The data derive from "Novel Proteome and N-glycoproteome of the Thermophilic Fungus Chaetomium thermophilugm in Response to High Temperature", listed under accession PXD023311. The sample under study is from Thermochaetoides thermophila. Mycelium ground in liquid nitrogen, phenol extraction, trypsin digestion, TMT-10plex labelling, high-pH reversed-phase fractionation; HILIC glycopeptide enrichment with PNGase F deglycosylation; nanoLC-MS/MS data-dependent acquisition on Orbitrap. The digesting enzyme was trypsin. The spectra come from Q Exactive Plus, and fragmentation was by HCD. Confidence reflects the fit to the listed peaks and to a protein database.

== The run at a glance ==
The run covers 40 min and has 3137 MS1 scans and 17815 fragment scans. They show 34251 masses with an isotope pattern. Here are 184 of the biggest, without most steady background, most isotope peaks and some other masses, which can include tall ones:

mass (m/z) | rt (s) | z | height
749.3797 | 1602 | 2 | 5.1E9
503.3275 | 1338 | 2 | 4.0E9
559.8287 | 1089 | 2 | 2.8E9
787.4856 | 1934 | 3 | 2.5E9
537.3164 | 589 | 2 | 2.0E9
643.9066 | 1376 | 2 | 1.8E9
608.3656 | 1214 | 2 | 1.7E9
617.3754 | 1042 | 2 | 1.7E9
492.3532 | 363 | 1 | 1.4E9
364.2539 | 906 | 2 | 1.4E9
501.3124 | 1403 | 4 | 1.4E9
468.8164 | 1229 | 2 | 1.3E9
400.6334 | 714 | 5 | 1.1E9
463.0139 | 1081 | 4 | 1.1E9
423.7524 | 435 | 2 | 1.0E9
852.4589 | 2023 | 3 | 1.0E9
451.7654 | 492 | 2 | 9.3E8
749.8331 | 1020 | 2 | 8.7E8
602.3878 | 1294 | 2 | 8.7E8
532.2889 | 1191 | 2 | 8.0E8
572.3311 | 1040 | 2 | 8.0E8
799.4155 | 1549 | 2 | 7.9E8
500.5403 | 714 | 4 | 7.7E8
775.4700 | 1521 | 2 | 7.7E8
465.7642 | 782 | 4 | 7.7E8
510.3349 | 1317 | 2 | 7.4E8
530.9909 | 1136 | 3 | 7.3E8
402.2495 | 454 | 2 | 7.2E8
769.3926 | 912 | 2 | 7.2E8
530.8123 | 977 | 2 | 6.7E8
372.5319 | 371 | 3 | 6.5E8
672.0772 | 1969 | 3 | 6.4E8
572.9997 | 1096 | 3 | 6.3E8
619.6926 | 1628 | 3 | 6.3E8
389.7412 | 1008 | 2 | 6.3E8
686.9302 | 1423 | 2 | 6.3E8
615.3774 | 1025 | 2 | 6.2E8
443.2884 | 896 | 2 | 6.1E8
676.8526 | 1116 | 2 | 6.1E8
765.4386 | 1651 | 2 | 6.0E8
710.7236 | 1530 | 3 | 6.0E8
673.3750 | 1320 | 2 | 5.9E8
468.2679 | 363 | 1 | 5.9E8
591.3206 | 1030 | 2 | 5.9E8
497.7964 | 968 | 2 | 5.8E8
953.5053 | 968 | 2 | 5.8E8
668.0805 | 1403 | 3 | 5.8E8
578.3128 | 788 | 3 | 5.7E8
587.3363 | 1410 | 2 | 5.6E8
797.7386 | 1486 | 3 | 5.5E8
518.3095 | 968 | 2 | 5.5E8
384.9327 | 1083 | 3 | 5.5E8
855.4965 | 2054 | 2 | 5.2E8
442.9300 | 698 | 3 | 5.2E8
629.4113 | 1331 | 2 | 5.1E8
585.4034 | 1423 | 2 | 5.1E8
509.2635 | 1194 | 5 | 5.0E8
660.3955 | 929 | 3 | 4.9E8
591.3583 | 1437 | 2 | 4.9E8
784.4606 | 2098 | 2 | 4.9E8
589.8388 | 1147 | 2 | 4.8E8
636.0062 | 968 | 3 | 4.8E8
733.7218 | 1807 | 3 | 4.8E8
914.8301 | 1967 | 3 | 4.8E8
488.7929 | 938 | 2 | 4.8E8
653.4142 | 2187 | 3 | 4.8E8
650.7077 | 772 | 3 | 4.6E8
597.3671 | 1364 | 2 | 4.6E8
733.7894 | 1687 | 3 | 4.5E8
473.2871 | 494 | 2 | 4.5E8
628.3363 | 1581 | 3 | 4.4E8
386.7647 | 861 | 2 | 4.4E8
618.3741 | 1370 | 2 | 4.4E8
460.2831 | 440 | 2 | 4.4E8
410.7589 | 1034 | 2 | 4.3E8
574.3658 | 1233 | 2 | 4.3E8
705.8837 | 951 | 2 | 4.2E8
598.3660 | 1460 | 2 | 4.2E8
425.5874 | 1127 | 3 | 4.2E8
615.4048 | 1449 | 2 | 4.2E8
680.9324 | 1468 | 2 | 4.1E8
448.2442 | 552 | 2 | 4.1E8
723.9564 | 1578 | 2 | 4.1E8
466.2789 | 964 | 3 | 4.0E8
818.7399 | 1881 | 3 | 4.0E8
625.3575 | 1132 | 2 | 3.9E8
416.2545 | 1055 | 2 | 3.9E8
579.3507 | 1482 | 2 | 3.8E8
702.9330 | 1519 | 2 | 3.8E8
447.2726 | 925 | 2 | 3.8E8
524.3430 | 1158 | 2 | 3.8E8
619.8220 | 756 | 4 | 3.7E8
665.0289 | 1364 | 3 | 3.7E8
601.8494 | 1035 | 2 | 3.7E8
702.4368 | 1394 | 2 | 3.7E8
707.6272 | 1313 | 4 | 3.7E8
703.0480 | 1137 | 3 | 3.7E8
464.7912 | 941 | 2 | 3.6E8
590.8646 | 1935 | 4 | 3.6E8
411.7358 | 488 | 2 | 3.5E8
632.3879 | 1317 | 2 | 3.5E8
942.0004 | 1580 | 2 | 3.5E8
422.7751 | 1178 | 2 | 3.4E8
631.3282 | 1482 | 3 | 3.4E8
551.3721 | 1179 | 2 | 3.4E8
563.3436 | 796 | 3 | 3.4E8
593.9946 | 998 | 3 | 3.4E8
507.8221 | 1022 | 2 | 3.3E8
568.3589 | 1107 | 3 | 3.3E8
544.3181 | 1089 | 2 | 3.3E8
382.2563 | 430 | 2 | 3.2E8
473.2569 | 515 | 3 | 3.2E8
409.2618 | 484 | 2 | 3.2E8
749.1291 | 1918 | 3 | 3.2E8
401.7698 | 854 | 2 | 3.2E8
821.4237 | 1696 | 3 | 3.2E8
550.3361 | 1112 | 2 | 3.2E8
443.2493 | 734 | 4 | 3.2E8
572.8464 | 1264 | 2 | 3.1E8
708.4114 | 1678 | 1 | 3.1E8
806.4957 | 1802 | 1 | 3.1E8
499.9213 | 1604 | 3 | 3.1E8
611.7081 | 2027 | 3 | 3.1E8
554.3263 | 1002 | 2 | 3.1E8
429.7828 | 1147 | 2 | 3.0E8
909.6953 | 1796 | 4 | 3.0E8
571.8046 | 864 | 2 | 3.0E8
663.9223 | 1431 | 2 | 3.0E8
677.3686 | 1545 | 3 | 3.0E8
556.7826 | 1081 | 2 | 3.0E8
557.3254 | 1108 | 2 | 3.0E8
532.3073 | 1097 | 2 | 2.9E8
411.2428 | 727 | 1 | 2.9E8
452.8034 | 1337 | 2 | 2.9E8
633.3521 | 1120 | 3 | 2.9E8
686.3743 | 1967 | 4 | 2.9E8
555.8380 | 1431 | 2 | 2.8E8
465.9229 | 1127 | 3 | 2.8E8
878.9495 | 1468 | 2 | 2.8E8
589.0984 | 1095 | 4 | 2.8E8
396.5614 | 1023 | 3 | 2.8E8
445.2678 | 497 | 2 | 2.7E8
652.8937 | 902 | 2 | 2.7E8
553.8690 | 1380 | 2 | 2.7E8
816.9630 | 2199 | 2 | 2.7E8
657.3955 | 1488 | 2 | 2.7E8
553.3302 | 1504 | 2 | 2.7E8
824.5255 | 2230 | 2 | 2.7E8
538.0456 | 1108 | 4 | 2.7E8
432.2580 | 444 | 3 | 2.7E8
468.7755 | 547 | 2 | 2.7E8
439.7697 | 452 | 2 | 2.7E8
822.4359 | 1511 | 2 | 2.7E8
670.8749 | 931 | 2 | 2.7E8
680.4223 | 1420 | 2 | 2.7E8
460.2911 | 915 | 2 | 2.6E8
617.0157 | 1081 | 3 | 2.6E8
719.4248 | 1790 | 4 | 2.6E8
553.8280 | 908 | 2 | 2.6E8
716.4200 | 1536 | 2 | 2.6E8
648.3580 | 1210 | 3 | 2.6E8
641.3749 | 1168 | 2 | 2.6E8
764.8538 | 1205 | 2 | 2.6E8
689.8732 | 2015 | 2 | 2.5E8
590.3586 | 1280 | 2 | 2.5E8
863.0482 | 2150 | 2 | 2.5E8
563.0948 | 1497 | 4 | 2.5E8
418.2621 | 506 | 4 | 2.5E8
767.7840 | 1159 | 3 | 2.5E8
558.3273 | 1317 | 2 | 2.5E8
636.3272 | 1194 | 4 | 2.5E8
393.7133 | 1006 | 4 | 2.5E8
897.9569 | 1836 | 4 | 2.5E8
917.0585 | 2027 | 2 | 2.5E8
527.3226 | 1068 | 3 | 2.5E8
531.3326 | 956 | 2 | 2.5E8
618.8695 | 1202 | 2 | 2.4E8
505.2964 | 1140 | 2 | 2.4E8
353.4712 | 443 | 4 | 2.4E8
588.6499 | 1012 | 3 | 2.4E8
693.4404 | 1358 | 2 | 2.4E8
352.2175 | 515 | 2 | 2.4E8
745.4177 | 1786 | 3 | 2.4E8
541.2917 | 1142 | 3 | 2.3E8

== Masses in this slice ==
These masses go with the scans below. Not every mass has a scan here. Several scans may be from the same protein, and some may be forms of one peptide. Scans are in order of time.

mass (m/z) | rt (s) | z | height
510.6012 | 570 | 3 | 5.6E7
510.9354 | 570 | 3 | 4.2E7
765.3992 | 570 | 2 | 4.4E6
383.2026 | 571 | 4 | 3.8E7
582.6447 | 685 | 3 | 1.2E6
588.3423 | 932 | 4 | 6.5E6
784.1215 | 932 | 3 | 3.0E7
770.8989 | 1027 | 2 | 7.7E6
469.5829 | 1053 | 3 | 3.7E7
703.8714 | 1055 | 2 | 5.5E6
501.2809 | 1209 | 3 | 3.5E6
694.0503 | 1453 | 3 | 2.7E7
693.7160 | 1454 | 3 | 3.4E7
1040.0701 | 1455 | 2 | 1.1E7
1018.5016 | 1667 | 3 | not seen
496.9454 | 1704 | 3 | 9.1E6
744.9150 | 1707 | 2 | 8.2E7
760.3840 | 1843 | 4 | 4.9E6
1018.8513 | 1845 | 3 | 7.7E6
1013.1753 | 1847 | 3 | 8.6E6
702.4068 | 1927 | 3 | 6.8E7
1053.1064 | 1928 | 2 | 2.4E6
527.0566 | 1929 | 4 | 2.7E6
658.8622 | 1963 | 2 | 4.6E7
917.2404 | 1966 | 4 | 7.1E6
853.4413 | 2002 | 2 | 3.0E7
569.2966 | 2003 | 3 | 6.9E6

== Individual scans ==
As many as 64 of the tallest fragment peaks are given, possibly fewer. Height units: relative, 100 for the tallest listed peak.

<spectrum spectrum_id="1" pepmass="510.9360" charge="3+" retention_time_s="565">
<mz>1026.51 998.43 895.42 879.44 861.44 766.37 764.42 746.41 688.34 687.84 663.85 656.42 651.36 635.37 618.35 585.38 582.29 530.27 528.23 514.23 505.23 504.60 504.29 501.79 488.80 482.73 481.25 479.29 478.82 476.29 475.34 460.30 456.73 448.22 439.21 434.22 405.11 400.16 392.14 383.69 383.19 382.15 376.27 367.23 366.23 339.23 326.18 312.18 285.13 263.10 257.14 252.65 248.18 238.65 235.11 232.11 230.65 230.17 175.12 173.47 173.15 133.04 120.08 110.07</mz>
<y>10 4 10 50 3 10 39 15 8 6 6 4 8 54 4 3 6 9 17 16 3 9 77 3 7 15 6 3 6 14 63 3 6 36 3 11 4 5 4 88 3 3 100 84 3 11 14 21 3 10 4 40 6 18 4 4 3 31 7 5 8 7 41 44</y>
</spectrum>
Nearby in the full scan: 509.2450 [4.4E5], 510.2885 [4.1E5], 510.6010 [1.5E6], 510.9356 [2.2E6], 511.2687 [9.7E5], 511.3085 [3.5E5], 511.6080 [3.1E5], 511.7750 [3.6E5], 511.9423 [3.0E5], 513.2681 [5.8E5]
Peak assignments:
mz,ion
110.07,Imm-H
120.08,Imm-F
133.04,Imm-C(cam)
230.17,whole tag
235.11,FD-CO internal
252.65,b2²⁺
257.14,HF-CO internal
263.10,FD internal
285.13,HF internal
326.18,b3²⁺
339.23,a1
367.23,b1
376.27,y1
383.69,b4²⁺
392.14,FDE internal
400.16,HFD internal
405.11,DEC(cam) internal
439.21,b5-H2O²⁺
448.22,b5²⁺
475.34,y2
476.29,a2
504.29,b2
504.60,prec-H2O³⁺
528.23,b6²⁺
582.29,y7²⁺
618.35,y3-NH3
635.37,y3
651.36,b3
746.41,y4-H2O
764.42,y4
861.44,y5-H2O
879.44,y5
895.42,b5
1026.51,y6
Top candidate: (tmt)-HHFDEC(cam)VK(tmt) picked at isotope +1
Match probability: 0.99
From: Cytochrome b-c1 complex subunit 6, mitochondrial (CTHT_0040770, G0SA26, Chaetomium thermophilum)

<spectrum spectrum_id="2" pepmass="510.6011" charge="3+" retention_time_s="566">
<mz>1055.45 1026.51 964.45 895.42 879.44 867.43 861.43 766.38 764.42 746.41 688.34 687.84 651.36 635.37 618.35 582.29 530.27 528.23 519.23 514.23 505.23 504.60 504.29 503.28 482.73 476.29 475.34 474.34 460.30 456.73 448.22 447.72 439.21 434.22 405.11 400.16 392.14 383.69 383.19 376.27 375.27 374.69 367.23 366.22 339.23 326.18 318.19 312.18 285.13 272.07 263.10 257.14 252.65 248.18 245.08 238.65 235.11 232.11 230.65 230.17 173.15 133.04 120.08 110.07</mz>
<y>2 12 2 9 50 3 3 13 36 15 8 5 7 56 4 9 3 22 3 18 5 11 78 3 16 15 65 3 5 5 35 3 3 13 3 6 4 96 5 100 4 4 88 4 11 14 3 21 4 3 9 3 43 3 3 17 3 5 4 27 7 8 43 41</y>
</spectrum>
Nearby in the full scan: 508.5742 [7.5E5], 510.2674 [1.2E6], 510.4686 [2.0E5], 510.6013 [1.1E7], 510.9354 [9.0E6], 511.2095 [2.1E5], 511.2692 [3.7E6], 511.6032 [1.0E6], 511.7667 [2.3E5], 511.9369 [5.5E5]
Peak assignments:
mz,ion
110.07,Imm-H
120.08,Imm-F
133.04,Imm-C(cam)
230.17,whole tag
235.11,FD-CO internal
245.08,DE internal
252.65,b2²⁺
257.14,HF-CO internal
263.10,FD internal
285.13,HF internal
318.19,y3²⁺
326.18,b3²⁺
339.23,a1
367.23,b1
374.69,b4-H2O²⁺
376.27,y1
383.69,b4²⁺
392.14,FDE internal
400.16,HFD internal
405.11,DEC(cam) internal
439.21,b5-H2O²⁺
448.22,b5²⁺
475.34,y2
476.29,a2
504.29,b2
504.60,prec-H2O³⁺
519.23,b6-H2O²⁺
528.23,b6²⁺
582.29,y7²⁺
618.35,y3-NH3
635.37,y3
651.36,b3
746.41,y4-H2O
764.42,y4
766.38,b4
861.43,y5-H2O
867.43,a5
879.44,y5
895.42,b5
1026.51,y6
1055.45,b6
Top candidate: (tmt)-HHFDEC(cam)VK(tmt)
Match probability: 0.99
From: Cytochrome b-c1 complex subunit 6, mitochondrial (CTHT_0040770, G0SA26, Chaetomium thermophilum)

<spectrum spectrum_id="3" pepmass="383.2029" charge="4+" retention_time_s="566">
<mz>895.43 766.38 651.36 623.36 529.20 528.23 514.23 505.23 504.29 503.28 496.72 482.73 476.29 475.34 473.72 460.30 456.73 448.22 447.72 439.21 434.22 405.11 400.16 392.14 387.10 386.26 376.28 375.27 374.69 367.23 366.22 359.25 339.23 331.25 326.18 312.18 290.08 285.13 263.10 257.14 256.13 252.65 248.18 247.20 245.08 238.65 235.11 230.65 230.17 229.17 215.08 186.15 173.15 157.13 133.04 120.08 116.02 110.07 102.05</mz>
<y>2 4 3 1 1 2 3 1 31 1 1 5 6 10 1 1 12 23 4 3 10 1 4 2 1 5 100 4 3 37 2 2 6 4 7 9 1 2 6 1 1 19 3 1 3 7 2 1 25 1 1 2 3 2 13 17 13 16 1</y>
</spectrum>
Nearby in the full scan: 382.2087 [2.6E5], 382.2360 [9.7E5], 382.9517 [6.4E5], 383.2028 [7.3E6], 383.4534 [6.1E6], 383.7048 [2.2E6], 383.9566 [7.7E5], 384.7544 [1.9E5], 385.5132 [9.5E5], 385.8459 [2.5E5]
Same neutral mass as scan 2, at another charge and at about the same time. The peaks in common include that scan's b3, b3²⁺, b4, b5, b5²⁺, b6²⁺, y1 and y2.
Peak assignments:
mz,ion
102.05,Imm-E
110.07,Imm-H
120.08,Imm-F
133.04,Imm-C(cam)
230.17,whole tag
235.11,FD-CO internal
245.08,DE internal
252.65,b2²⁺
256.13,b4³⁺
257.14,HF-CO internal
263.10,FD internal
285.13,HF internal
290.08,EC(cam) internal
326.18,b3²⁺
339.23,a1
359.25,y1-NH3
367.23,b1
374.69,b4-H2O²⁺
376.28,y1
387.10,DEC(cam)-H2O internal
392.14,FDE internal
400.16,HFD internal
405.11,DEC(cam) internal
439.21,b5-H2O²⁺
448.22,b5²⁺
475.34,y2
476.29,a2
504.29,b2
528.23,b6²⁺
623.36,a3
651.36,b3
766.38,b4
895.43,b5
Top candidate: (tmt)-HHFDEC(cam)VK(tmt)
Match probability: 0.99
From: Cytochrome b-c1 complex subunit 6, mitochondrial (CTHT_0040770, G0SA26, Chaetomium thermophilum)

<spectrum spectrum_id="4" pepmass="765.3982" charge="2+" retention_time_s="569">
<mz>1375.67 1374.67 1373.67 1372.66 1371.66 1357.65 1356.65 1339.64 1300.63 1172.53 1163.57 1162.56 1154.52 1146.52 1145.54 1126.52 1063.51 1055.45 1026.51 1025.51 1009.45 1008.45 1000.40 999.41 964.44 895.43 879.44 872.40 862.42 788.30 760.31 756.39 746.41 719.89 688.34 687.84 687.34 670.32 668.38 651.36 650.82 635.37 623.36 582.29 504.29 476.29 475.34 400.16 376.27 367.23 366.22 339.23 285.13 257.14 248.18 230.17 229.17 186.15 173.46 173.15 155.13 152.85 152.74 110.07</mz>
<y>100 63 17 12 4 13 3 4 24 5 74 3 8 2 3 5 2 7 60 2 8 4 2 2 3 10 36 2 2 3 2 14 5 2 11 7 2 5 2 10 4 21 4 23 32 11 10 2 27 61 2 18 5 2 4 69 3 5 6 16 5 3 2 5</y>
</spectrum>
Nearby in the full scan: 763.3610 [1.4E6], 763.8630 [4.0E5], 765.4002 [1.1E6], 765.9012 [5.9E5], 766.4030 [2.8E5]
Same neutral mass as scan 2, in a different charge state and at about the same time. The peaks in common include that scan's b5, b6, y1, y2, y3, y5, y6 and y7²⁺.
Peak assignments:
mz,ion
110.07,Imm-H
230.17,whole tag
257.14,HF-CO internal
285.13,HF internal
339.23,a1
367.23,b1
376.27,y1
400.16,HFD internal
475.34,y2
476.29,a2
504.29,b2
582.29,y7²⁺
623.36,a3
635.37,y3
651.36,b3
746.41,y4-H2O
756.39,prec-H2O²⁺
862.42,y5-NH3
879.44,y5
895.43,b5
1026.51,y6
1055.45,b6
1154.52,b7
1163.57,y7
Top candidate: (tmt)-HHFDEC(cam)VK(tmt)
Match probability: 0.99
From: Cytochrome b-c1 complex subunit 6, mitochondrial (CTHT_0040770, G0SA26, Chaetomium thermophilum)

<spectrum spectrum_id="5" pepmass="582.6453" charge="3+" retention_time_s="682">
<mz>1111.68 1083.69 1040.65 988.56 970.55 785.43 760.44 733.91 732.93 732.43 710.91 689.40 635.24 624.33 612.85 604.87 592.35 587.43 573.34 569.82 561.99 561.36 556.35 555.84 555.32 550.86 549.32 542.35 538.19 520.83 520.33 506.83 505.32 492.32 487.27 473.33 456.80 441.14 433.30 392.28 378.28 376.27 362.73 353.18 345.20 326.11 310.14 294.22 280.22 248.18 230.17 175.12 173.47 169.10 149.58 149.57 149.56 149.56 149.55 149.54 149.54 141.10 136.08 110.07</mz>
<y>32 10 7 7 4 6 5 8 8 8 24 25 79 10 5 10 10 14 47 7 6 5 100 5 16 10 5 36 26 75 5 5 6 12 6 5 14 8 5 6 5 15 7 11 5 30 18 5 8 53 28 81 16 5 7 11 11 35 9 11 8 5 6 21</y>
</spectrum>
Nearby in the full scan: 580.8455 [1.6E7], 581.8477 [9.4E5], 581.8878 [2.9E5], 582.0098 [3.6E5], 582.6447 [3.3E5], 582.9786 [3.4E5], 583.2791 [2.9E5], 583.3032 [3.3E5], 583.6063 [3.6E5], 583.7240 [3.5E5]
Peak assignments:
mz,ion
141.10,AP-CO internal
169.10,AP internal
175.12,y1
230.17,whole tag
294.22,b1²⁺
310.14,PPD internal
326.11,y2
392.28,b3²⁺
441.14,y3
456.80,b4²⁺
492.32,b5²⁺
520.83,b6²⁺
538.19,y4
556.35,b7²⁺
587.43,b1
604.87,b8²⁺
635.24,y5
710.91,b10²⁺
1040.65,b6
1083.69,a7
1111.68,b7
Top candidate: (tmt)-K(tmt)PVEAGAPPDC(triox)R
Match probability: 0.90
From: Actin-related protein 4 (CTHT_0055020, G0SBW4, Chaetomium thermophilum)

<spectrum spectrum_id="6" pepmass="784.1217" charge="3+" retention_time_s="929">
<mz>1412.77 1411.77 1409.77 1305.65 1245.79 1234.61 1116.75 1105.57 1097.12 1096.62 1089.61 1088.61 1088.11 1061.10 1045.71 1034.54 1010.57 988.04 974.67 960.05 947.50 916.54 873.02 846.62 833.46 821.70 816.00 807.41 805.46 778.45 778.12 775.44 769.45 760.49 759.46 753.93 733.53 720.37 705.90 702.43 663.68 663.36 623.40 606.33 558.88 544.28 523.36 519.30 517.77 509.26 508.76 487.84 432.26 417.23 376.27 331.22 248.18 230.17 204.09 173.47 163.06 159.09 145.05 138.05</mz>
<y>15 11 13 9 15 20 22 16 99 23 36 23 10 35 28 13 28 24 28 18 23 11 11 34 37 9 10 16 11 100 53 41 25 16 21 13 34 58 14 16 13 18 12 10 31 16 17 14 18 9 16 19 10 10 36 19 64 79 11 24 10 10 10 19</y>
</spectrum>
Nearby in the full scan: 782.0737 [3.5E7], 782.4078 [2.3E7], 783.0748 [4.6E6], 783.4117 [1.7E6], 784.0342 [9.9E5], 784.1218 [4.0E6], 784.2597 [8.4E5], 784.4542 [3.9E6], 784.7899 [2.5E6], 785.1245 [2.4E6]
Peak assignments:
mz,ion
230.17,whole tag
331.22,b1
376.27,y1
432.26,b2
487.84,y4²⁺
519.30,b3
523.36,y5²⁺
558.88,y6²⁺
606.33,b4
623.40,y7²⁺
702.43,y9²⁺
720.37,b5
733.53,y2
759.46,y10²⁺
778.12,prec-H2O³⁺
778.45,prec-NH3³⁺
805.46,a6
816.00,y11²⁺
833.46,b6
846.62,y3
873.02,y12²⁺
916.54,y13²⁺
947.50,b7
960.05,y14²⁺
974.67,y4
988.04,b15²⁺
1010.57,y15²⁺
1034.54,b8
1045.71,y5
1105.57,b9
1116.75,y6
1234.61,b10
1245.79,y7
1305.65,b11
Top candidate: (tmt)-TTSSNINSAEAAQLK(tmt)K(tmt)
Match probability: 0.99
From: leucine--tRNA ligase (CTHT_0015400, G0S1Z5, Chaetomium thermophilum)

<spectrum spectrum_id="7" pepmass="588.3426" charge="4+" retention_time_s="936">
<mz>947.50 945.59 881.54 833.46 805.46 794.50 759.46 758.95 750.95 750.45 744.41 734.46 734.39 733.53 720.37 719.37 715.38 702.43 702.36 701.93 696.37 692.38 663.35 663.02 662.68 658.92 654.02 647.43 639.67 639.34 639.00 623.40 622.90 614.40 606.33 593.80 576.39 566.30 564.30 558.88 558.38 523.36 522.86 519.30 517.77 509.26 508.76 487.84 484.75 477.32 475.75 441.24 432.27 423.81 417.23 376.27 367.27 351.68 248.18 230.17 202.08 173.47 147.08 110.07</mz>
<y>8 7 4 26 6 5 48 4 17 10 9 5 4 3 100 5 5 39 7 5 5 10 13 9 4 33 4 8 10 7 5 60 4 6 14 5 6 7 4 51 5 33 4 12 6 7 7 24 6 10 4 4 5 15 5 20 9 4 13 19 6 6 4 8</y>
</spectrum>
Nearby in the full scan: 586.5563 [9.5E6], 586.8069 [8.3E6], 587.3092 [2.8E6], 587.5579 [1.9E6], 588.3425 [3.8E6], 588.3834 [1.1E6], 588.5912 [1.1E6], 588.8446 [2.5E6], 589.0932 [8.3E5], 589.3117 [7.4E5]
Same neutral mass as scan 6, in a different charge state and at about the same time. Shared peaks include that scan's y1, y2, y4²⁺, y5²⁺, y6²⁺, y7²⁺, y9²⁺ and y10²⁺.
Peak assignments:
mz,ion
202.08,SN internal
230.17,whole tag
367.27,y2²⁺
376.27,y1
423.81,y3²⁺
432.27,b2
487.84,y4²⁺
519.30,b3
523.36,y5²⁺
558.88,y6²⁺
606.33,b4
614.40,y7-H2O²⁺
623.40,y7²⁺
658.92,y8²⁺
692.38,a5
702.36,b5-H2O
702.43,y9²⁺
720.37,b5
733.53,y2
750.45,y10-H2O²⁺
750.95,y10-NH3²⁺
759.46,y10²⁺
805.46,a6
833.46,b6
947.50,b7
Top candidate: (tmt)-TTSSNINSAEAAQLK(tmt)K(tmt)
Match probability: 0.99
From: leucine--tRNA ligase (CTHT_0015400, G0S1Z5, Chaetomium thermophilum)

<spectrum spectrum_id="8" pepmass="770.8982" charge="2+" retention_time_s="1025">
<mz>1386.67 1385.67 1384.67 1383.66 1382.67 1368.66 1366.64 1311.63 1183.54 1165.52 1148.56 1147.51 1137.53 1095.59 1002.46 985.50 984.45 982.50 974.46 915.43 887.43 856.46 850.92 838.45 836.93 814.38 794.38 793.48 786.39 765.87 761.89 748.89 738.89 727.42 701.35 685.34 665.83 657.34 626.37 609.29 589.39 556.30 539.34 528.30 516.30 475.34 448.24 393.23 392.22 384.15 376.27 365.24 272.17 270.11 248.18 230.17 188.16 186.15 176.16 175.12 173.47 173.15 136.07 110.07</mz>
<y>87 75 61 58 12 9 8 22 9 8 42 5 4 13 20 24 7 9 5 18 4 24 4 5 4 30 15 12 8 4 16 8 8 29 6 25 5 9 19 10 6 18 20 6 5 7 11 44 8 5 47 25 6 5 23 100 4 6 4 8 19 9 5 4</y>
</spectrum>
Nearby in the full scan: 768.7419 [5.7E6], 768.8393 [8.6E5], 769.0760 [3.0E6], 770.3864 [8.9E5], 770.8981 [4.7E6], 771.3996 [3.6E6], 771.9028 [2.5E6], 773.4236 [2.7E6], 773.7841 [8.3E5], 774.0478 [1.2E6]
Peak assignments:
mz,ion
136.07,Imm-Y
230.17,whole tag
365.24,a1
376.27,y1
393.23,b1
528.30,a2
539.34,y2
556.30,b2
626.37,y3
657.34,a3
685.34,b3
727.42,y4
761.89,prec-H2O²⁺
786.39,a4
814.38,b4
838.45,y5-H2O
856.46,y5
887.43,a5
915.43,b5
974.46,a6
984.45,b6-H2O
985.50,y6
1002.46,b6
1137.53,a7
1147.51,b7-H2O
1148.56,y7
1165.52,b7
Top candidate: (tmt)-YYEETSYK(tmt)
Match probability: 0.99
From: leucine--tRNA ligase (CTHT_0015400, G0S1Z5, Chaetomium thermophilum)

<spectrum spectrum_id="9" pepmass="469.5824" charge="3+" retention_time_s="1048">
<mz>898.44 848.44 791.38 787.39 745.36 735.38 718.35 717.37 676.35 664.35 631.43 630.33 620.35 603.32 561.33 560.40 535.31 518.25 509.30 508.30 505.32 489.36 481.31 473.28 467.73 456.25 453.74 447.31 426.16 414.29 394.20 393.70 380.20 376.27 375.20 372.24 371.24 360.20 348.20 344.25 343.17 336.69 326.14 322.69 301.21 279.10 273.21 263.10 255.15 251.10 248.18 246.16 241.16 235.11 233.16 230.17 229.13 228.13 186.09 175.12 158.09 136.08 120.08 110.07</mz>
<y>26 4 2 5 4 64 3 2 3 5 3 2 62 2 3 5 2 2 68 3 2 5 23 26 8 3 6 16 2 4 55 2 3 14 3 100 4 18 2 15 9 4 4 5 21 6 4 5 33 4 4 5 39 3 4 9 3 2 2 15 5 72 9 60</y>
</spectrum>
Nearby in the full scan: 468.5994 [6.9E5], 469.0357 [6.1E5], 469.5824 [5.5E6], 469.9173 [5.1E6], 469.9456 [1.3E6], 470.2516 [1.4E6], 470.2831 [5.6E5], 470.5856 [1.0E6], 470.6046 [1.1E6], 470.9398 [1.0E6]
Peak assignments:
mz,ion
110.07,Imm-H
120.08,Imm-F
136.08,Imm-Y
158.09,y1-NH3
175.12,y1
186.09,NA internal
228.13,LN internal
229.13,y2-NH3
230.17,whole tag
235.11,DF-CO internal
246.16,y2
251.10,YD-CO internal
255.15,b3²⁺
263.10,DF internal
273.21,a1
279.10,YD internal
301.21,b1
336.69,b4²⁺
343.17,y3-NH3
344.25,a2
360.20,y3
372.24,b2
375.20,FLN internal
394.20,b5²⁺
426.16,YDF internal
456.25,y4-NH3
467.73,b6²⁺
473.28,y4
481.31,a3
509.30,b3
518.25,y8²⁺
603.32,y5-NH3
620.35,y5
717.37,y6-H2O
718.35,y6-NH3
735.38,y6
787.39,b5
898.44,y7
Top candidate: (tmt)-AAHYDFLNAR
Match probability: 0.99
From: leucine--tRNA ligase (CTHT_0015400, G0S1Z5, Chaetomium thermophilum)

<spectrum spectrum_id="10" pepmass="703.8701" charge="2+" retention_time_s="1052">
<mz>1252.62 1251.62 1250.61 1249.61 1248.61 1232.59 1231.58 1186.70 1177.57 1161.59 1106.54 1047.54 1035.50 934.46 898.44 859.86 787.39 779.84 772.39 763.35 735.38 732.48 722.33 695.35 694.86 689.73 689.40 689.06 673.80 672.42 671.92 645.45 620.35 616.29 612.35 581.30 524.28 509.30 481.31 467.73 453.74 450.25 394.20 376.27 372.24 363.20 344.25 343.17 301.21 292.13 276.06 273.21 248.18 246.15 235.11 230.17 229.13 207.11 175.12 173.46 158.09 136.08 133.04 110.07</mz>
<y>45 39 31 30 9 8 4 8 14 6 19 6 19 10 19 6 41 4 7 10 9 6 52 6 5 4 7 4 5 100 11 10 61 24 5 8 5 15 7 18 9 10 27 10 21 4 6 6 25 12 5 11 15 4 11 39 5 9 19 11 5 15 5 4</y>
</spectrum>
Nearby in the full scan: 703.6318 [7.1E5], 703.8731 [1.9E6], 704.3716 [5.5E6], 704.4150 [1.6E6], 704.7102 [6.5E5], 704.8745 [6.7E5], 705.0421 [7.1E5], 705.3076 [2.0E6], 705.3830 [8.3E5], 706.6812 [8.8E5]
Same neutral mass as scan 9, in a different charge state and at about the same time. Recurring here: that scan's b5, b5²⁺, b6²⁺, y1, y2, y5, y6 and y7.
Peak assignments:
mz,ion
110.07,Imm-H
136.08,Imm-Y
158.09,y1-NH3
175.12,y1
229.13,y2-NH3
230.17,whole tag
246.15,y2
273.21,a1
301.21,b1
343.17,y3-NH3
344.25,a2
372.24,b2
394.20,b5²⁺
467.73,b6²⁺
481.31,a3
509.30,b3
524.28,b7²⁺
581.30,b8²⁺
620.35,y5
694.86,prec-H2O²⁺
695.35,prec-NH3²⁺
735.38,y6
787.39,b5
898.44,y7
934.46,b6
1035.50,y8
1047.54,b7
1106.54,y9
1161.59,b8
Top candidate: (tmt)-AAHYDFLNAR
Match probability: 0.99
From: leucine--tRNA ligase (CTHT_0015400, G0S1Z5, Chaetomium thermophilum)

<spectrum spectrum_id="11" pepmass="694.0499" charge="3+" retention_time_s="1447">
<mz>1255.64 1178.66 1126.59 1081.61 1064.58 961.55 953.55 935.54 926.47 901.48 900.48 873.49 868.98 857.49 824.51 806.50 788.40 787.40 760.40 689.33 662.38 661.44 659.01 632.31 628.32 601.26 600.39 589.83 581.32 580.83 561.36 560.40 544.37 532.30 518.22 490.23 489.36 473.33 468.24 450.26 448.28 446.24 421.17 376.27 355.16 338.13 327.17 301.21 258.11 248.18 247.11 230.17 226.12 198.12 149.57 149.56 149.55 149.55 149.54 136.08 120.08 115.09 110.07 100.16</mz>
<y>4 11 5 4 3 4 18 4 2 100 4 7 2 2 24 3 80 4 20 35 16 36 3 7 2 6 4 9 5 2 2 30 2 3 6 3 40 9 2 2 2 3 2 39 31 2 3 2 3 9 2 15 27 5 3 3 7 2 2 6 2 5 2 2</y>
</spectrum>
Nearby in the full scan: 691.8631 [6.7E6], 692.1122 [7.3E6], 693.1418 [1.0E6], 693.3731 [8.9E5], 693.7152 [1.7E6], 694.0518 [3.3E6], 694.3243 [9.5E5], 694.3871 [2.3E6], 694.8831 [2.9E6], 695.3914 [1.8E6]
Peak assignments:
mz,ion
136.08,Imm-Y
198.12,PQ-CO internal
226.12,PQ internal
230.17,whole tag
258.11,QE internal
355.16,PQE internal
376.27,y1
421.17,QEY internal
446.24,b2
468.24,LPQE internal
489.36,y2
518.22,PQEY internal
532.30,y7-H2O²⁺
560.40,y3
580.83,y8-H2O²⁺
581.32,y8-NH3²⁺
589.83,y8²⁺
632.31,b4
661.44,y4
689.33,b5
760.40,a6
788.40,b6
806.50,y5-H2O
824.51,y5
873.49,a7
901.48,b7
935.54,y6-H2O
953.55,y6
1064.58,y7-NH3
1081.61,y7
1126.59,b9
1178.66,y8
1255.64,b10
Top candidate: (tmt)-SEGEGVLPQEYTALK(tmt) picked at isotope +1
Match probability: 0.99
From: leucine--tRNA ligase (CTHT_0015400, G0S1Z5, Chaetomium thermophilum)

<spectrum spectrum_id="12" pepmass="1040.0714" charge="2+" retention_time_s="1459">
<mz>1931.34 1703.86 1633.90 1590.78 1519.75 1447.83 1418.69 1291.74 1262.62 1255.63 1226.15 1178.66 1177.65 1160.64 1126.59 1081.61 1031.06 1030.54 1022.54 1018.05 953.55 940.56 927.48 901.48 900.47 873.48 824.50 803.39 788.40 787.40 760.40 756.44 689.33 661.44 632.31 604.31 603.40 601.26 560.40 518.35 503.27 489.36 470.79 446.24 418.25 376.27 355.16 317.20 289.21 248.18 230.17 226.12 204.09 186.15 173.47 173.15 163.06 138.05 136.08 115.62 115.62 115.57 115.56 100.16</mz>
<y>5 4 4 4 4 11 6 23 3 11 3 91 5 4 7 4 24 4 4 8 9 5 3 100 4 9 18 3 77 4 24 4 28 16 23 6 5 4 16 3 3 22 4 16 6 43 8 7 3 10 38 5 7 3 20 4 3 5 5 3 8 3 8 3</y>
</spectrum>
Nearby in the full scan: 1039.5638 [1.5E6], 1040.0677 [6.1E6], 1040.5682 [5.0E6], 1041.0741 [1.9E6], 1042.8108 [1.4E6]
Peak assignments:
mz,ion
136.08,Imm-Y
226.12,PQ internal
230.17,whole tag
289.21,a1
317.20,b1
355.16,PQE internal
376.27,y1
418.25,a2
446.24,b2
489.36,y2
503.27,b3
560.40,y3
604.31,a4
632.31,b4
661.44,y4
689.33,b5
760.40,a6
788.40,b6
824.50,y5
873.48,a7
901.48,b7
953.55,y6
1031.06,prec-H2O²⁺
1081.61,y7
1126.59,b9
1160.64,y8-H2O
1178.66,y8
1255.63,b10
1291.74,y9
1418.69,b11
1447.83,y11
1519.75,b12
1590.78,b13
1633.90,y13
1703.86,b14
Top candidate: (tmt)-SEGEGVLPQEYTALK(tmt)
Match probability: 0.99
From: leucine--tRNA ligase (CTHT_0015400, G0S1Z5, Chaetomium thermophilum)

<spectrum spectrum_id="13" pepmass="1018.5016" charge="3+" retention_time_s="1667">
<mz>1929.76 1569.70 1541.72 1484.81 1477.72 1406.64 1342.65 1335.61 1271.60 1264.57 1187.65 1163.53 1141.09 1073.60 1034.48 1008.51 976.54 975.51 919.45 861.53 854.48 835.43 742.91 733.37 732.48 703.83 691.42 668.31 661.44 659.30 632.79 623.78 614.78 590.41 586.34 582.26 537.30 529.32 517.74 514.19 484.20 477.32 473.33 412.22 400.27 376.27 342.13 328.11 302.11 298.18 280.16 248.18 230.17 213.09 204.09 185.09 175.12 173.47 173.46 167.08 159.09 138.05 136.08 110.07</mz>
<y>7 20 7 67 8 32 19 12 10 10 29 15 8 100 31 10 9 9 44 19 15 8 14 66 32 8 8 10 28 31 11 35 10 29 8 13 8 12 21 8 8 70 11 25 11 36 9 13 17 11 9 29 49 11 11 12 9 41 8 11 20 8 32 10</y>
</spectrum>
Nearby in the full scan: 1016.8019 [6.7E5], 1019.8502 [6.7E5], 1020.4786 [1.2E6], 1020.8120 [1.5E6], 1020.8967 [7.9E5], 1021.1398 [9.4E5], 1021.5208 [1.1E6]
Peak assignments:
mz,ion
136.08,Imm-Y
159.09,Imm-W
167.08,PS-H2O internal
185.09,PS internal
213.09,PD internal
230.17,whole tag
280.16,PSL-H2O internal
298.18,PSL internal
302.11,WD internal
342.13,PDE internal
376.27,y1
400.27,b2
412.22,PSLN internal
477.32,y2
484.20,PDEAA internal
529.32,b3
537.30,y8²⁺
586.34,b4
590.41,y3
661.44,y4
732.48,y5
733.37,b5
742.91,y12²⁺
861.53,y6
919.45,b6
976.54,y7
1034.48,b7
1073.60,y8
1163.53,b8
1187.65,y9
1264.57,b9
1271.60,b10-CH4SO
1335.61,b10
1342.65,b11-CH4SO
1406.64,b11
1484.81,y12
1569.70,b12
Top candidate: (tmt)-VAEGM(ox)WDETAAYPSLNPDEAAITK(tmt)
Match probability: 0.90
From: Actin-related protein 4 (CTHT_0055020, G0SBW4, Chaetomium thermophilum)

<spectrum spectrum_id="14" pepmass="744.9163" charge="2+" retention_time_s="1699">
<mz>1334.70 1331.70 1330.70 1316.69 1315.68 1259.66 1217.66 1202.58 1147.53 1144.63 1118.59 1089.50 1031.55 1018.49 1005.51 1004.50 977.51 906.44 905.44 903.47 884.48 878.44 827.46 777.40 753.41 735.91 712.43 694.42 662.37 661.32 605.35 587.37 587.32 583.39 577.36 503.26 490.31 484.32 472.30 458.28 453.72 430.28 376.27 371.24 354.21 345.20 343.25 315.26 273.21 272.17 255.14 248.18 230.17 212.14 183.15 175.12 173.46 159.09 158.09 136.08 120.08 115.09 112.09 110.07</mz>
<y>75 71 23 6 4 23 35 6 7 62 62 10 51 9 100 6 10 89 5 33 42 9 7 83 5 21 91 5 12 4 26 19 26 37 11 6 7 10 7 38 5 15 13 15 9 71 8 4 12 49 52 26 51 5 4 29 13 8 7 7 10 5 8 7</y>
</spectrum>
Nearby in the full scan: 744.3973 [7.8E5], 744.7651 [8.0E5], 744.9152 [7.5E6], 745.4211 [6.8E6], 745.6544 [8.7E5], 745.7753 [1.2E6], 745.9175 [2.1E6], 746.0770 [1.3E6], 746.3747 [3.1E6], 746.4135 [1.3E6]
Peak assignments:
mz,ion
112.09,Imm-R-NH3
120.08,Imm-F
158.09,y1-NH3
175.12,y1
230.17,whole tag
255.14,y2-NH3
272.17,y2
345.20,b1
354.21,y3-NH3
371.24,y3
430.28,a2
458.28,b2
484.32,y4
577.36,a3
583.39,y5
605.35,b3
662.37,b4
694.42,y6-H2O
712.43,y6
735.91,prec-H2O²⁺
777.40,b5
827.46,y7
878.44,a6
884.48,y8
906.44,b6
977.51,a7
1005.51,b7
1031.55,y9
1118.59,b8
1144.63,y10
1217.66,b9
Top candidate: (tmt)-DLFGDEVIVPR
Match probability: 0.99
From: Actin-related protein 4 (CTHT_0055020, G0SBW4, Chaetomium thermophilum)

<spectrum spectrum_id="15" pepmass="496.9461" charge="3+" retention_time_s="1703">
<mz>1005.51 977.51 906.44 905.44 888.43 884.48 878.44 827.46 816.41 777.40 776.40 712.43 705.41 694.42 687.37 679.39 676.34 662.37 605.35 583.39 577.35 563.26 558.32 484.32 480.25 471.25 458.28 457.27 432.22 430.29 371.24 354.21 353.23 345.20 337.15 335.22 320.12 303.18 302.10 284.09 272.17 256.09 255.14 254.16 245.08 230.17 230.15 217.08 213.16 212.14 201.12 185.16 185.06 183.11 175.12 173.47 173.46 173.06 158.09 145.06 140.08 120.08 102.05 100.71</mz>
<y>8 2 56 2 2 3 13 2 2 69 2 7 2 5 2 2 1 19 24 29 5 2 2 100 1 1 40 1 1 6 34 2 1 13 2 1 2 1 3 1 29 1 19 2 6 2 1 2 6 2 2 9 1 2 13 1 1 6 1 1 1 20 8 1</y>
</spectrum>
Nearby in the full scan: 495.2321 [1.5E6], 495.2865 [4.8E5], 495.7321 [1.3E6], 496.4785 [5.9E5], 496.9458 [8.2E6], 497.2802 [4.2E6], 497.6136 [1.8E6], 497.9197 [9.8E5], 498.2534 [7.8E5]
Same neutral mass as scan 14, in a different charge state and at about the same time. Shared peaks include scan 14's y1, y2, y3, y4, y5, y6, y7 and y8.
Peak assignments:
mz,ion
102.05,Imm-E
120.08,Imm-F
145.06,GD-CO internal
158.09,y1-NH3
173.06,GD internal
175.12,y1
185.16,VI-CO internal
213.16,VI internal
217.08,DE-CO internal
230.17,whole tag
245.08,DE internal
254.16,y2-H2O
255.14,y2-NH3
272.17,y2
284.09,GDE-H2O internal
302.10,GDE internal
320.12,FGD internal
345.20,b1
353.23,y3-H2O
354.21,y3-NH3
371.24,y3
430.29,a2
458.28,b2
484.32,y4
577.35,a3
583.39,y5
605.35,b3
662.37,b4
694.42,y6-H2O
712.43,y6
777.40,b5
827.46,y7
878.44,a6
884.48,y8
888.43,b6-H2O
906.44,b6
977.51,a7
1005.51,b7
Top candidate: (tmt)-DLFGDEVIVPR
Match probability: 0.99
From: Actin-related protein 4 (CTHT_0055020, G0SBW4, Chaetomium thermophilum)

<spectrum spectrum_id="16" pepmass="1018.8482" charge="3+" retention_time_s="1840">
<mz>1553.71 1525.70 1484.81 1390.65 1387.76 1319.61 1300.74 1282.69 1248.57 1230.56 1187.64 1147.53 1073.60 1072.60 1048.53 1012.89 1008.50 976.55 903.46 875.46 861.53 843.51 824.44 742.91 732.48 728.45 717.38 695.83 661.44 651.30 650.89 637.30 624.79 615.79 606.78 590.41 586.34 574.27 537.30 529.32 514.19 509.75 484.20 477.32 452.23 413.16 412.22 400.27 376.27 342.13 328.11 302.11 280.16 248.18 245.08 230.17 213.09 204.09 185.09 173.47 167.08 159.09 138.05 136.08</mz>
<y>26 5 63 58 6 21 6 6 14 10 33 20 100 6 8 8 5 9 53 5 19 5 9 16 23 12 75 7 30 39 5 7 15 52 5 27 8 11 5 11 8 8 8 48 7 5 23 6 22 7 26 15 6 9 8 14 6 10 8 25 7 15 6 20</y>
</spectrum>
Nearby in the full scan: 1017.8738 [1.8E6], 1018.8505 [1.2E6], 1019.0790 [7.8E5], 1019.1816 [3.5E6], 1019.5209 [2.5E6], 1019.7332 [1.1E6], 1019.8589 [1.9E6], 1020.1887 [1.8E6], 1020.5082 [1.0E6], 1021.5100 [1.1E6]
Peak assignments:
mz,ion
136.08,Imm-Y
159.09,Imm-W
185.09,PD-CO internal
213.09,PD internal
230.17,whole tag
245.08,DE internal
302.11,WD internal
342.13,PDE internal
376.27,y1
400.27,b2
412.22,SLNP internal
413.16,PDEA internal
477.32,y2
484.20,PDEAA internal
529.32,b3
537.30,y8²⁺
586.34,b4
590.41,y3
661.44,y4
717.38,b5
732.48,y5
843.51,y6-H2O
861.53,y6
875.46,a6
903.46,b6
976.55,y7
1073.60,y8
1147.53,b8
1187.64,y9
1230.56,b9-H2O
1248.57,b9
1300.74,y10
1319.61,b10
1387.76,y11
1390.65,b11
1553.71,b12
Top candidate: (tmt)-VAEGMWDETAAYP(ox)SLNPDEAAITK(tmt) picked at isotope +1
Match probability: 0.90
From: Actin-related protein 4 (CTHT_0055020, G0SBW4, Chaetomium thermophilum)

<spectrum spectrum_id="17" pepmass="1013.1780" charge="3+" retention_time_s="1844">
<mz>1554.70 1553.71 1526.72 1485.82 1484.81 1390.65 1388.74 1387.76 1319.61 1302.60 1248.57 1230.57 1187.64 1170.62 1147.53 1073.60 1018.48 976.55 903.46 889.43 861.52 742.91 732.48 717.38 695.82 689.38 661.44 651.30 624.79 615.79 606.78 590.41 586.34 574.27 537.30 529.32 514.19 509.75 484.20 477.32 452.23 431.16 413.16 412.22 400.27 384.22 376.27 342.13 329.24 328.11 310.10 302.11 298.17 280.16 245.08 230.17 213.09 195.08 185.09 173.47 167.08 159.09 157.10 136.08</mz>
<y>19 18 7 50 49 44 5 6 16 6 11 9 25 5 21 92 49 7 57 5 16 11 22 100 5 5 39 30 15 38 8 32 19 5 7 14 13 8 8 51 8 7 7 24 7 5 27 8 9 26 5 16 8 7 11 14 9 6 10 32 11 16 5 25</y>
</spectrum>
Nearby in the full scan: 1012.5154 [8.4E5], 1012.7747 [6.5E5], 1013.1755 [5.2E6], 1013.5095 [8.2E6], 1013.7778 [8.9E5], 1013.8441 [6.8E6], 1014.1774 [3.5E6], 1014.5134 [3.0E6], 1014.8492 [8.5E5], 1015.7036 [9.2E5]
Relative to scan 13, the neutral mass is about 15.97 Da lighter. Recurring here: that scan's y5, y6, y7, y8, y8²⁺, y9, y12 and y12²⁺. Shifted by that mass: that scan's b7 to 1018.48, b9 to 1248.57, b10 to 1319.61, b11 to 1390.65, b12 to 1553.71.
Peak assignments:
mz,ion
136.08,Imm-Y
157.10,PS-CO internal
159.09,Imm-W
167.08,PS-H2O internal
185.09,PS internal
213.09,PD internal
230.17,whole tag
245.08,DE internal
280.16,PSL-H2O internal
298.17,PSL internal
302.11,WD internal
329.24,b1
342.13,PDE internal
376.27,y1
400.27,b2
412.22,PSLN internal
413.16,PDEA internal
431.16,WDE internal
477.32,y2
484.20,PDEAA internal
529.32,b3
537.30,y8²⁺
586.34,b4
590.41,y3
661.44,y4
689.38,a5
717.38,b5
732.48,y5
742.91,y12²⁺
861.52,y6
903.46,b6
976.55,y7
1018.48,b7
1073.60,y8
1147.53,b8
1170.62,y9-NH3
1187.64,y9
1230.57,b9-H2O
1248.57,b9
1319.61,b10
1387.76,y11
1390.65,b11
1484.81,y12
1485.82,y12 13C
1553.71,b12
1554.70,b12 13C
Top candidate: (tmt)-VAEGMWDETAAYPSLNPDEAAITK(tmt)
Match probability: 0.99
From: Actin-related protein 4 (CTHT_0055020, G0SBW4, Chaetomium thermophilum)

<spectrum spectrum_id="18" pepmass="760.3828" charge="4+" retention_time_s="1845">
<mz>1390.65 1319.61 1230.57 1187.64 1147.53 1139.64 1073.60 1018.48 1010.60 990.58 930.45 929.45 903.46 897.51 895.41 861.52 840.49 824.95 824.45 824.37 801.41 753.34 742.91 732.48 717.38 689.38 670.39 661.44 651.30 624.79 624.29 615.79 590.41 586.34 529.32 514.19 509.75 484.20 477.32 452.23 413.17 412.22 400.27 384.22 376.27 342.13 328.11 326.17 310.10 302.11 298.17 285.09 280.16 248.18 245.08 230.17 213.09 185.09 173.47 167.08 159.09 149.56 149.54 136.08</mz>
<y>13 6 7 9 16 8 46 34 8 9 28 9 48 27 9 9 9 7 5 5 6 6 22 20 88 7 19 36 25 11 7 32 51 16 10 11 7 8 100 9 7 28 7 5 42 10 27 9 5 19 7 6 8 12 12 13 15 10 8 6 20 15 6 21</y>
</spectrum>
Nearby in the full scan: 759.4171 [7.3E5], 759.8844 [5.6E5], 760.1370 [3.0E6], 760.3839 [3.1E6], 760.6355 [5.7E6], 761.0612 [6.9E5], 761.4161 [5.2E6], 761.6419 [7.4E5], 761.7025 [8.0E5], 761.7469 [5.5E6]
Peak assignments:
mz,ion
136.08,Imm-Y
159.09,Imm-W
167.08,PS-H2O internal
185.09,PS internal
213.09,PD internal
230.17,whole tag
245.08,DE internal
280.16,PSL-H2O internal
298.17,PSL internal
302.11,WD internal
342.13,PDE internal
376.27,y1
400.27,b2
412.22,PSLN internal
413.17,PDEA internal
477.32,y2
484.20,PDEAA internal
529.32,b3
586.34,b4
590.41,y3
624.29,PSLNPD internal
661.44,y4
689.38,a5
717.38,b5
732.48,y5
742.91,y12²⁺
861.52,y6
903.46,b6
1018.48,b7
1073.60,y8
1147.53,b8
1187.64,y9
1230.57,b9-H2O
1319.61,b10
1390.65,b11
Top candidate: (tmt)-VAEGMWDETAAYPSLNPDEAAITK(tmt) picked at isotope +1
Match probability: 0.98
From: Actin-related protein 4 (CTHT_0055020, G0SBW4, Chaetomium thermophilum)

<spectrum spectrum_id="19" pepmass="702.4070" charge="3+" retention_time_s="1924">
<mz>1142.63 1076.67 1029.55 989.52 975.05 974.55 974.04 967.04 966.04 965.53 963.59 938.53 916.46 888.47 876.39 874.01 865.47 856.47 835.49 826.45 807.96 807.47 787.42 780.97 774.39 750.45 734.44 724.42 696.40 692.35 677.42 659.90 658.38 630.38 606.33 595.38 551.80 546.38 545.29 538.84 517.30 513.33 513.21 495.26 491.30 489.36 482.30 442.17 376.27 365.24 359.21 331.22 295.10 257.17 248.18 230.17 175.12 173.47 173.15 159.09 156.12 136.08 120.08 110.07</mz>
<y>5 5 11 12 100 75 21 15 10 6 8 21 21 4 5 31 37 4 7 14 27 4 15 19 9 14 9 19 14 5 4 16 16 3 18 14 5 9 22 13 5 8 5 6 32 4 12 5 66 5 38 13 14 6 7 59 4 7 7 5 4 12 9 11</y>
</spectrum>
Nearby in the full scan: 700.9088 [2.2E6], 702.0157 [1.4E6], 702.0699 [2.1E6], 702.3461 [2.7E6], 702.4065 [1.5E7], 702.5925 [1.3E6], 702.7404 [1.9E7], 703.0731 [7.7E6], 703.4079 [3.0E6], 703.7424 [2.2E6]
Peak assignments:
mz,ion
159.09,Imm-W
230.17,whole tag
331.22,a1
359.21,b1
376.27,y1
482.30,y4²⁺
491.30,y2
517.30,a2
538.84,y5²⁺
545.29,b2
595.38,y6²⁺
606.33,y3
630.38,a3
658.38,b3
659.90,y7²⁺
696.40,prec-H2O³⁺
724.42,y8²⁺
750.45,b8²⁺
780.97,y9²⁺
787.42,b4
807.96,b9²⁺
856.47,b10-H2O²⁺
865.47,b10²⁺
874.01,y10²⁺
888.47,a5
916.46,b5
963.59,y4
1029.55,b6
1076.67,y5
1142.63,b7
Top candidate: (tmt)-EWIEEIIK(tmt)DDK(tmt)
Match probability: 0.99
From: leucine--tRNA ligase (CTHT_0015400, G0S1Z5, Chaetomium thermophilum)
Probably co-isolated: (tmt)-IAAPDEYLAVTGMGIK(tmt), charge 3, m/z 703.07; its peaks: y2 489.36, y3 546.38, y4 677.42, y5 734.44, b6 826.45, y6 835.49, b7 989.52

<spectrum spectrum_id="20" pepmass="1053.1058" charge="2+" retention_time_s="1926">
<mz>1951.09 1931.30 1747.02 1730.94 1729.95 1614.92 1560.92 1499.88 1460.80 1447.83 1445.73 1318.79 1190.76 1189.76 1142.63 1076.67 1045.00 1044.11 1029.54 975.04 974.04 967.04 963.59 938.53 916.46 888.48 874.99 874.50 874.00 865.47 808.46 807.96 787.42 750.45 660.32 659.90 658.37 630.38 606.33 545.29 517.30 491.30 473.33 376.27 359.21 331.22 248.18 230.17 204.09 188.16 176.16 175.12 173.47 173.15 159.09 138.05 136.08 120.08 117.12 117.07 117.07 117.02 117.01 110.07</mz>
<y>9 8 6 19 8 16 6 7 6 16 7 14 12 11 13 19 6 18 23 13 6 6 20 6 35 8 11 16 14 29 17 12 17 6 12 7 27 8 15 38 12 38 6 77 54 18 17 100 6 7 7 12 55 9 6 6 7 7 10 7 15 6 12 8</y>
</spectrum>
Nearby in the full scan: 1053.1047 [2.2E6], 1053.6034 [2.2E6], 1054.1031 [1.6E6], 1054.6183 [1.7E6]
The same neutral mass as scan 19, in a different charge state and at about the same time. Shared peaks include scan 19's b10²⁺, y1, y2, y3, y4, y5, y7²⁺ and y10²⁺.
Peak assignments:
mz,ion
159.09,Imm-W
230.17,whole tag
331.22,a1
359.21,b1
376.27,y1
491.30,y2
517.30,a2
545.29,b2
606.33,y3
630.38,a3
658.37,b3
659.90,y7²⁺
750.45,b8²⁺
787.42,b4
807.96,b9²⁺
808.46,b9²⁺ 13C
865.47,b10²⁺
874.00,y10²⁺
874.50,y10²⁺ 13C
916.46,b5
963.59,y4
1029.54,b6
1044.11,prec-H2O²⁺
1076.67,y5
1142.63,b7
1189.76,y6
1190.76,y6 13C
1318.79,y7
1447.83,y8
1499.88,b8
1560.92,y9
1614.92,b9
1729.95,b10
1747.02,y10
Top candidate: (tmt)-EWIEEIIK(tmt)DDK(tmt)
Match probability: 0.99
From: leucine--tRNA ligase (CTHT_0015400, G0S1Z5, Chaetomium thermophilum)

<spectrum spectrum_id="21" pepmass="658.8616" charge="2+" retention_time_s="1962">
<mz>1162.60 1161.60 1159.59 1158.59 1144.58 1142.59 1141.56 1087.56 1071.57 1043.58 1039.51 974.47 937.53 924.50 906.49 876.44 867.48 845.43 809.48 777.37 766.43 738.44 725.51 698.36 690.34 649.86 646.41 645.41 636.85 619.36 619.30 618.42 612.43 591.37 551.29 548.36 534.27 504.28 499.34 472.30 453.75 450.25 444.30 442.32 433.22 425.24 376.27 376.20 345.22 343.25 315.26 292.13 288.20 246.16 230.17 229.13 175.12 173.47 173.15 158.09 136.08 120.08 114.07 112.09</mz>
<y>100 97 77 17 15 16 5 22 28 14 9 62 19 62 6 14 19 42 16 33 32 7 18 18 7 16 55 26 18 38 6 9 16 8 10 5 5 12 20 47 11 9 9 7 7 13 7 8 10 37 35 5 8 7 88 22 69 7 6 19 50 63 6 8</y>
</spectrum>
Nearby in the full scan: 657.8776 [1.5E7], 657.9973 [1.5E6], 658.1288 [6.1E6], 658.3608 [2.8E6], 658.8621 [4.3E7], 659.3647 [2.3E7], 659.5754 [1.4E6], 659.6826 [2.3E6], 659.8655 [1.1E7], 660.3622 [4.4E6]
Peak assignments:
mz,ion
112.09,Imm-R-NH3
120.08,Imm-F
158.09,y1-NH3
175.12,y1
229.13,y2-NH3
230.17,whole tag
246.16,y2
315.26,a1
343.25,b1
376.20,y3-NH3
433.22,y4-NH3
444.30,a2
450.25,y4
472.30,b2
534.27,y5-NH3
551.29,y5
591.37,a3
619.36,b3
649.86,prec-H2O²⁺
698.36,y6
738.44,a4
766.43,b4
845.43,y7
867.48,b5
906.49,b6-H2O
924.50,b6
974.47,y8
1043.58,a7
1071.57,b7
Top candidate: (tmt)-IEFFTGFAR
Match probability: 0.99
From: leucine--tRNA ligase (CTHT_0015400, G0S1Z5, Chaetomium thermophilum)

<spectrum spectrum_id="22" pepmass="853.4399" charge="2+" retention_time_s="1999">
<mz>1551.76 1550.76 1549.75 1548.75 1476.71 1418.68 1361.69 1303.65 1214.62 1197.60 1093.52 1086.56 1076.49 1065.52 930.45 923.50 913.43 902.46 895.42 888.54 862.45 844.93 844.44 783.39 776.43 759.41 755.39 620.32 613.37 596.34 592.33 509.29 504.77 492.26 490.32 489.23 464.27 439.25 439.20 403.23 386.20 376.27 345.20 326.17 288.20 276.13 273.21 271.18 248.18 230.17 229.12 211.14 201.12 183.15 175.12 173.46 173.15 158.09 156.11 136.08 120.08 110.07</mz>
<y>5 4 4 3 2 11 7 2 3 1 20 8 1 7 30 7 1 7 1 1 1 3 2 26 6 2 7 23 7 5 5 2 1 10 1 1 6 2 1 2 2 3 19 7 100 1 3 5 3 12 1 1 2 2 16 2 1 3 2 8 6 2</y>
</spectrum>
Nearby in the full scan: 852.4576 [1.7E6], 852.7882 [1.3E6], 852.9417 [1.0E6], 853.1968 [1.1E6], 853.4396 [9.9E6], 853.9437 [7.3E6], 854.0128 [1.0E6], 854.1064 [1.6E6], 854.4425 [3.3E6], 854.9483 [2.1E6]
Peak assignments:
mz,ion
120.08,Imm-F
136.08,Imm-Y
158.09,y1-NH3
175.12,y1
183.15,PL-CO internal
201.12,LD-CO internal
211.14,PL internal
229.12,LD internal
230.17,whole tag
271.18,y2-NH3
276.13,FQ internal
288.20,y2
326.17,PLD internal
345.20,b1
386.20,y3-NH3
403.23,y3
439.20,FQY internal
439.25,PLDL internal
464.27,a2
489.23,YPLD internal
492.26,b2
592.33,a3
596.34,y5-NH3
613.37,y5
620.32,b3
755.39,a4
759.41,y6-NH3
776.43,y6
783.39,b4
844.44,prec-H2O²⁺
844.93,prec-NH3²⁺
902.46,a5
913.43,b5-NH3
923.50,y7
930.45,b5
1065.52,a6
1076.49,b6-NH3
1086.56,y8
1093.52,b6
1197.60,y9-NH3
1214.62,y9
1303.65,b8
1361.69,y10
1418.68,b9
Top candidate: (tmt)-DFQYFYPLDLR
Match probability: 0.99
From: leucine--tRNA ligase (CTHT_0015400, G0S1Z5, Chaetomium thermophilum)

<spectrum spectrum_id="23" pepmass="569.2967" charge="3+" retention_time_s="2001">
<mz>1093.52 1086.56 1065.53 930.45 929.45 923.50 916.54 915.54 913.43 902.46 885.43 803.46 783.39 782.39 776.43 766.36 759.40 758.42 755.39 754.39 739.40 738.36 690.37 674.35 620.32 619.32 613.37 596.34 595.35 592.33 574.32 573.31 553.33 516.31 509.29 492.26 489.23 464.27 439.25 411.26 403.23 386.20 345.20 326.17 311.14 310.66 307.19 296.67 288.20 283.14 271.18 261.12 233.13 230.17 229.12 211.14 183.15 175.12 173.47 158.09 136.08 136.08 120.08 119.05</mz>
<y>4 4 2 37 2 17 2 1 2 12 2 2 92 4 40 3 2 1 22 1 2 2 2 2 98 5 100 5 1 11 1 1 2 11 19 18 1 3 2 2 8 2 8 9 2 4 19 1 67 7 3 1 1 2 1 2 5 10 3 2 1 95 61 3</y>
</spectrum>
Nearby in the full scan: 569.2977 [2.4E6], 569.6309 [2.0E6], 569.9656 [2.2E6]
The same neutral mass as scan 22, at another charge and at about the same time. Recurring here: scan 22's b6, y1, y2, y3, y5, y6, y7 and y8.
Peak assignments:
mz,ion
120.08,Imm-F
136.08,Imm-Y
158.09,y1-NH3
175.12,y1
183.15,PL-CO internal
211.14,PL internal
229.12,LD internal
230.17,whole tag
233.13,YP-CO internal
261.12,YP internal
271.18,y2-NH3
283.14,YF-CO internal
288.20,y2
307.19,y5²⁺
311.14,YF internal
326.17,PLD internal
345.20,b1
386.20,y3-NH3
403.23,y3
439.25,PLDL internal
464.27,a2
489.23,YPLD internal
492.26,b2
516.31,y4
592.33,a3
595.35,y5-H2O
596.34,y5-NH3
613.37,y5
620.32,b3
755.39,a4
758.42,y6-H2O
759.40,y6-NH3
766.36,b4-NH3
776.43,y6
783.39,b4
902.46,a5
913.43,b5-NH3
923.50,y7
930.45,b5
1065.53,a6
1086.56,y8
1093.52,b6
Top candidate: (tmt)-DFQYFYPLDLR
Match probability: 0.99
From: leucine--tRNA ligase (CTHT_0015400, G0S1Z5, Chaetomium thermophilum)

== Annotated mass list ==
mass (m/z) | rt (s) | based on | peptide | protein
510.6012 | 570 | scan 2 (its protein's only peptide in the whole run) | (tmt)-HHFDEC(cam)VK(tmt) | Cytochrome b-c1 complex subunit 6, mitochondrial (G0SA26) (rests on one peptide)
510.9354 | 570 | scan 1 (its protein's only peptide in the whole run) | (tmt)-HHFDEC(cam)VK(tmt) picked at isotope +1 | Cytochrome b-c1 complex subunit 6, mitochondrial (G0SA26) (rests on one peptide)
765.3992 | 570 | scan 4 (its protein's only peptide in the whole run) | (tmt)-HHFDEC(cam)VK(tmt) | Cytochrome b-c1 complex subunit 6, mitochondrial (G0SA26) (rests on one peptide)
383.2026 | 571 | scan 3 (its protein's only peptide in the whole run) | (tmt)-HHFDEC(cam)VK(tmt) | Cytochrome b-c1 complex subunit 6, mitochondrial (G0SA26) (rests on one peptide)
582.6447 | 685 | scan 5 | (tmt)-K(tmt)PVEAGAPPDC(triox)R | Actin-related protein 4 (G0SBW4)
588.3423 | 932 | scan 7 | (tmt)-TTSSNINSAEAAQLK(tmt)K(tmt) | leucine--tRNA ligase (G0S1Z5)
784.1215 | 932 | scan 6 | (tmt)-TTSSNINSAEAAQLK(tmt)K(tmt) | leucine--tRNA ligase (G0S1Z5)
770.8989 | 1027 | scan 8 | (tmt)-YYEETSYK(tmt) | leucine--tRNA ligase (G0S1Z5)
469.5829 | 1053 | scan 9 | (tmt)-AAHYDFLNAR | leucine--tRNA ligase (G0S1Z5)
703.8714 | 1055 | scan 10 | (tmt)-AAHYDFLNAR | leucine--tRNA ligase (G0S1Z5)
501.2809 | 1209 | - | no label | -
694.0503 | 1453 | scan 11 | (tmt)-SEGEGVLPQEYTALK(tmt) picked at isotope +1 | leucine--tRNA ligase (G0S1Z5)
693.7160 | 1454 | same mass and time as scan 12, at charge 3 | (tmt)-SEGEGVLPQEYTALK(tmt) | leucine--tRNA ligase (G0S1Z5)
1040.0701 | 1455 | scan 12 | (tmt)-SEGEGVLPQEYTALK(tmt) | leucine--tRNA ligase (G0S1Z5)
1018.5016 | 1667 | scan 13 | (tmt)-VAEGM(ox)WDETAAYPSLNPDEAAITK(tmt) | Actin-related protein 4 (G0SBW4)
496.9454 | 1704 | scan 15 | (tmt)-DLFGDEVIVPR | Actin-related protein 4 (G0SBW4)
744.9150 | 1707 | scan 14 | (tmt)-DLFGDEVIVPR | Actin-related protein 4 (G0SBW4)
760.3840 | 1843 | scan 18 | (tmt)-VAEGMWDETAAYPSLNPDEAAITK(tmt) picked at isotope +1 | Actin-related protein 4 (G0SBW4)
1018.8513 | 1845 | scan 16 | (tmt)-VAEGMWDETAAYP(ox)SLNPDEAAITK(tmt) picked at isotope +1 | Actin-related protein 4 (G0SBW4)
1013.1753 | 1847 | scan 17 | (tmt)-VAEGMWDETAAYPSLNPDEAAITK(tmt) | Actin-related protein 4 (G0SBW4)
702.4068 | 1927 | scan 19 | (tmt)-EWIEEIIK(tmt)DDK(tmt) | leucine--tRNA ligase (G0S1Z5)
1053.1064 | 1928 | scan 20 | (tmt)-EWIEEIIK(tmt)DDK(tmt) | leucine--tRNA ligase (G0S1Z5)
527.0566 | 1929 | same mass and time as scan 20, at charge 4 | (tmt)-EWIEEIIK(tmt)DDK(tmt) | leucine--tRNA ligase (G0S1Z5)
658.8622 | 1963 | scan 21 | (tmt)-IEFFTGFAR | leucine--tRNA ligase (G0S1Z5)
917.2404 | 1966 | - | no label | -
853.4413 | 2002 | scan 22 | (tmt)-DFQYFYPLDLR | leucine--tRNA ligase (G0S1Z5)
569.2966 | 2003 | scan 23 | (tmt)-DFQYFYPLDLR | leucine--tRNA ligase (G0S1Z5)

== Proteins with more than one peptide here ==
- Scans 5, 13, 14, 15, 16, 17 and 18: 3 peptides of Actin-related protein 4 (CTHT_0055020, G0SBW4, Chaetomium thermophilum). These scans cover residues 58-68, 255-266 and 338-361 of its 468 residues.
- Scans 6, 7, 8, 9, 10, 11, 12, 19, 20, 21, 22 and 23: 7 peptides of leucine--tRNA ligase (CTHT_0015400, G0S1Z5, Chaetomium thermophilum). These scans cover residues 98-106, 285-299, 700-710, 809-819, 847-854, 859-868 and 944-959 of its 1121 residues.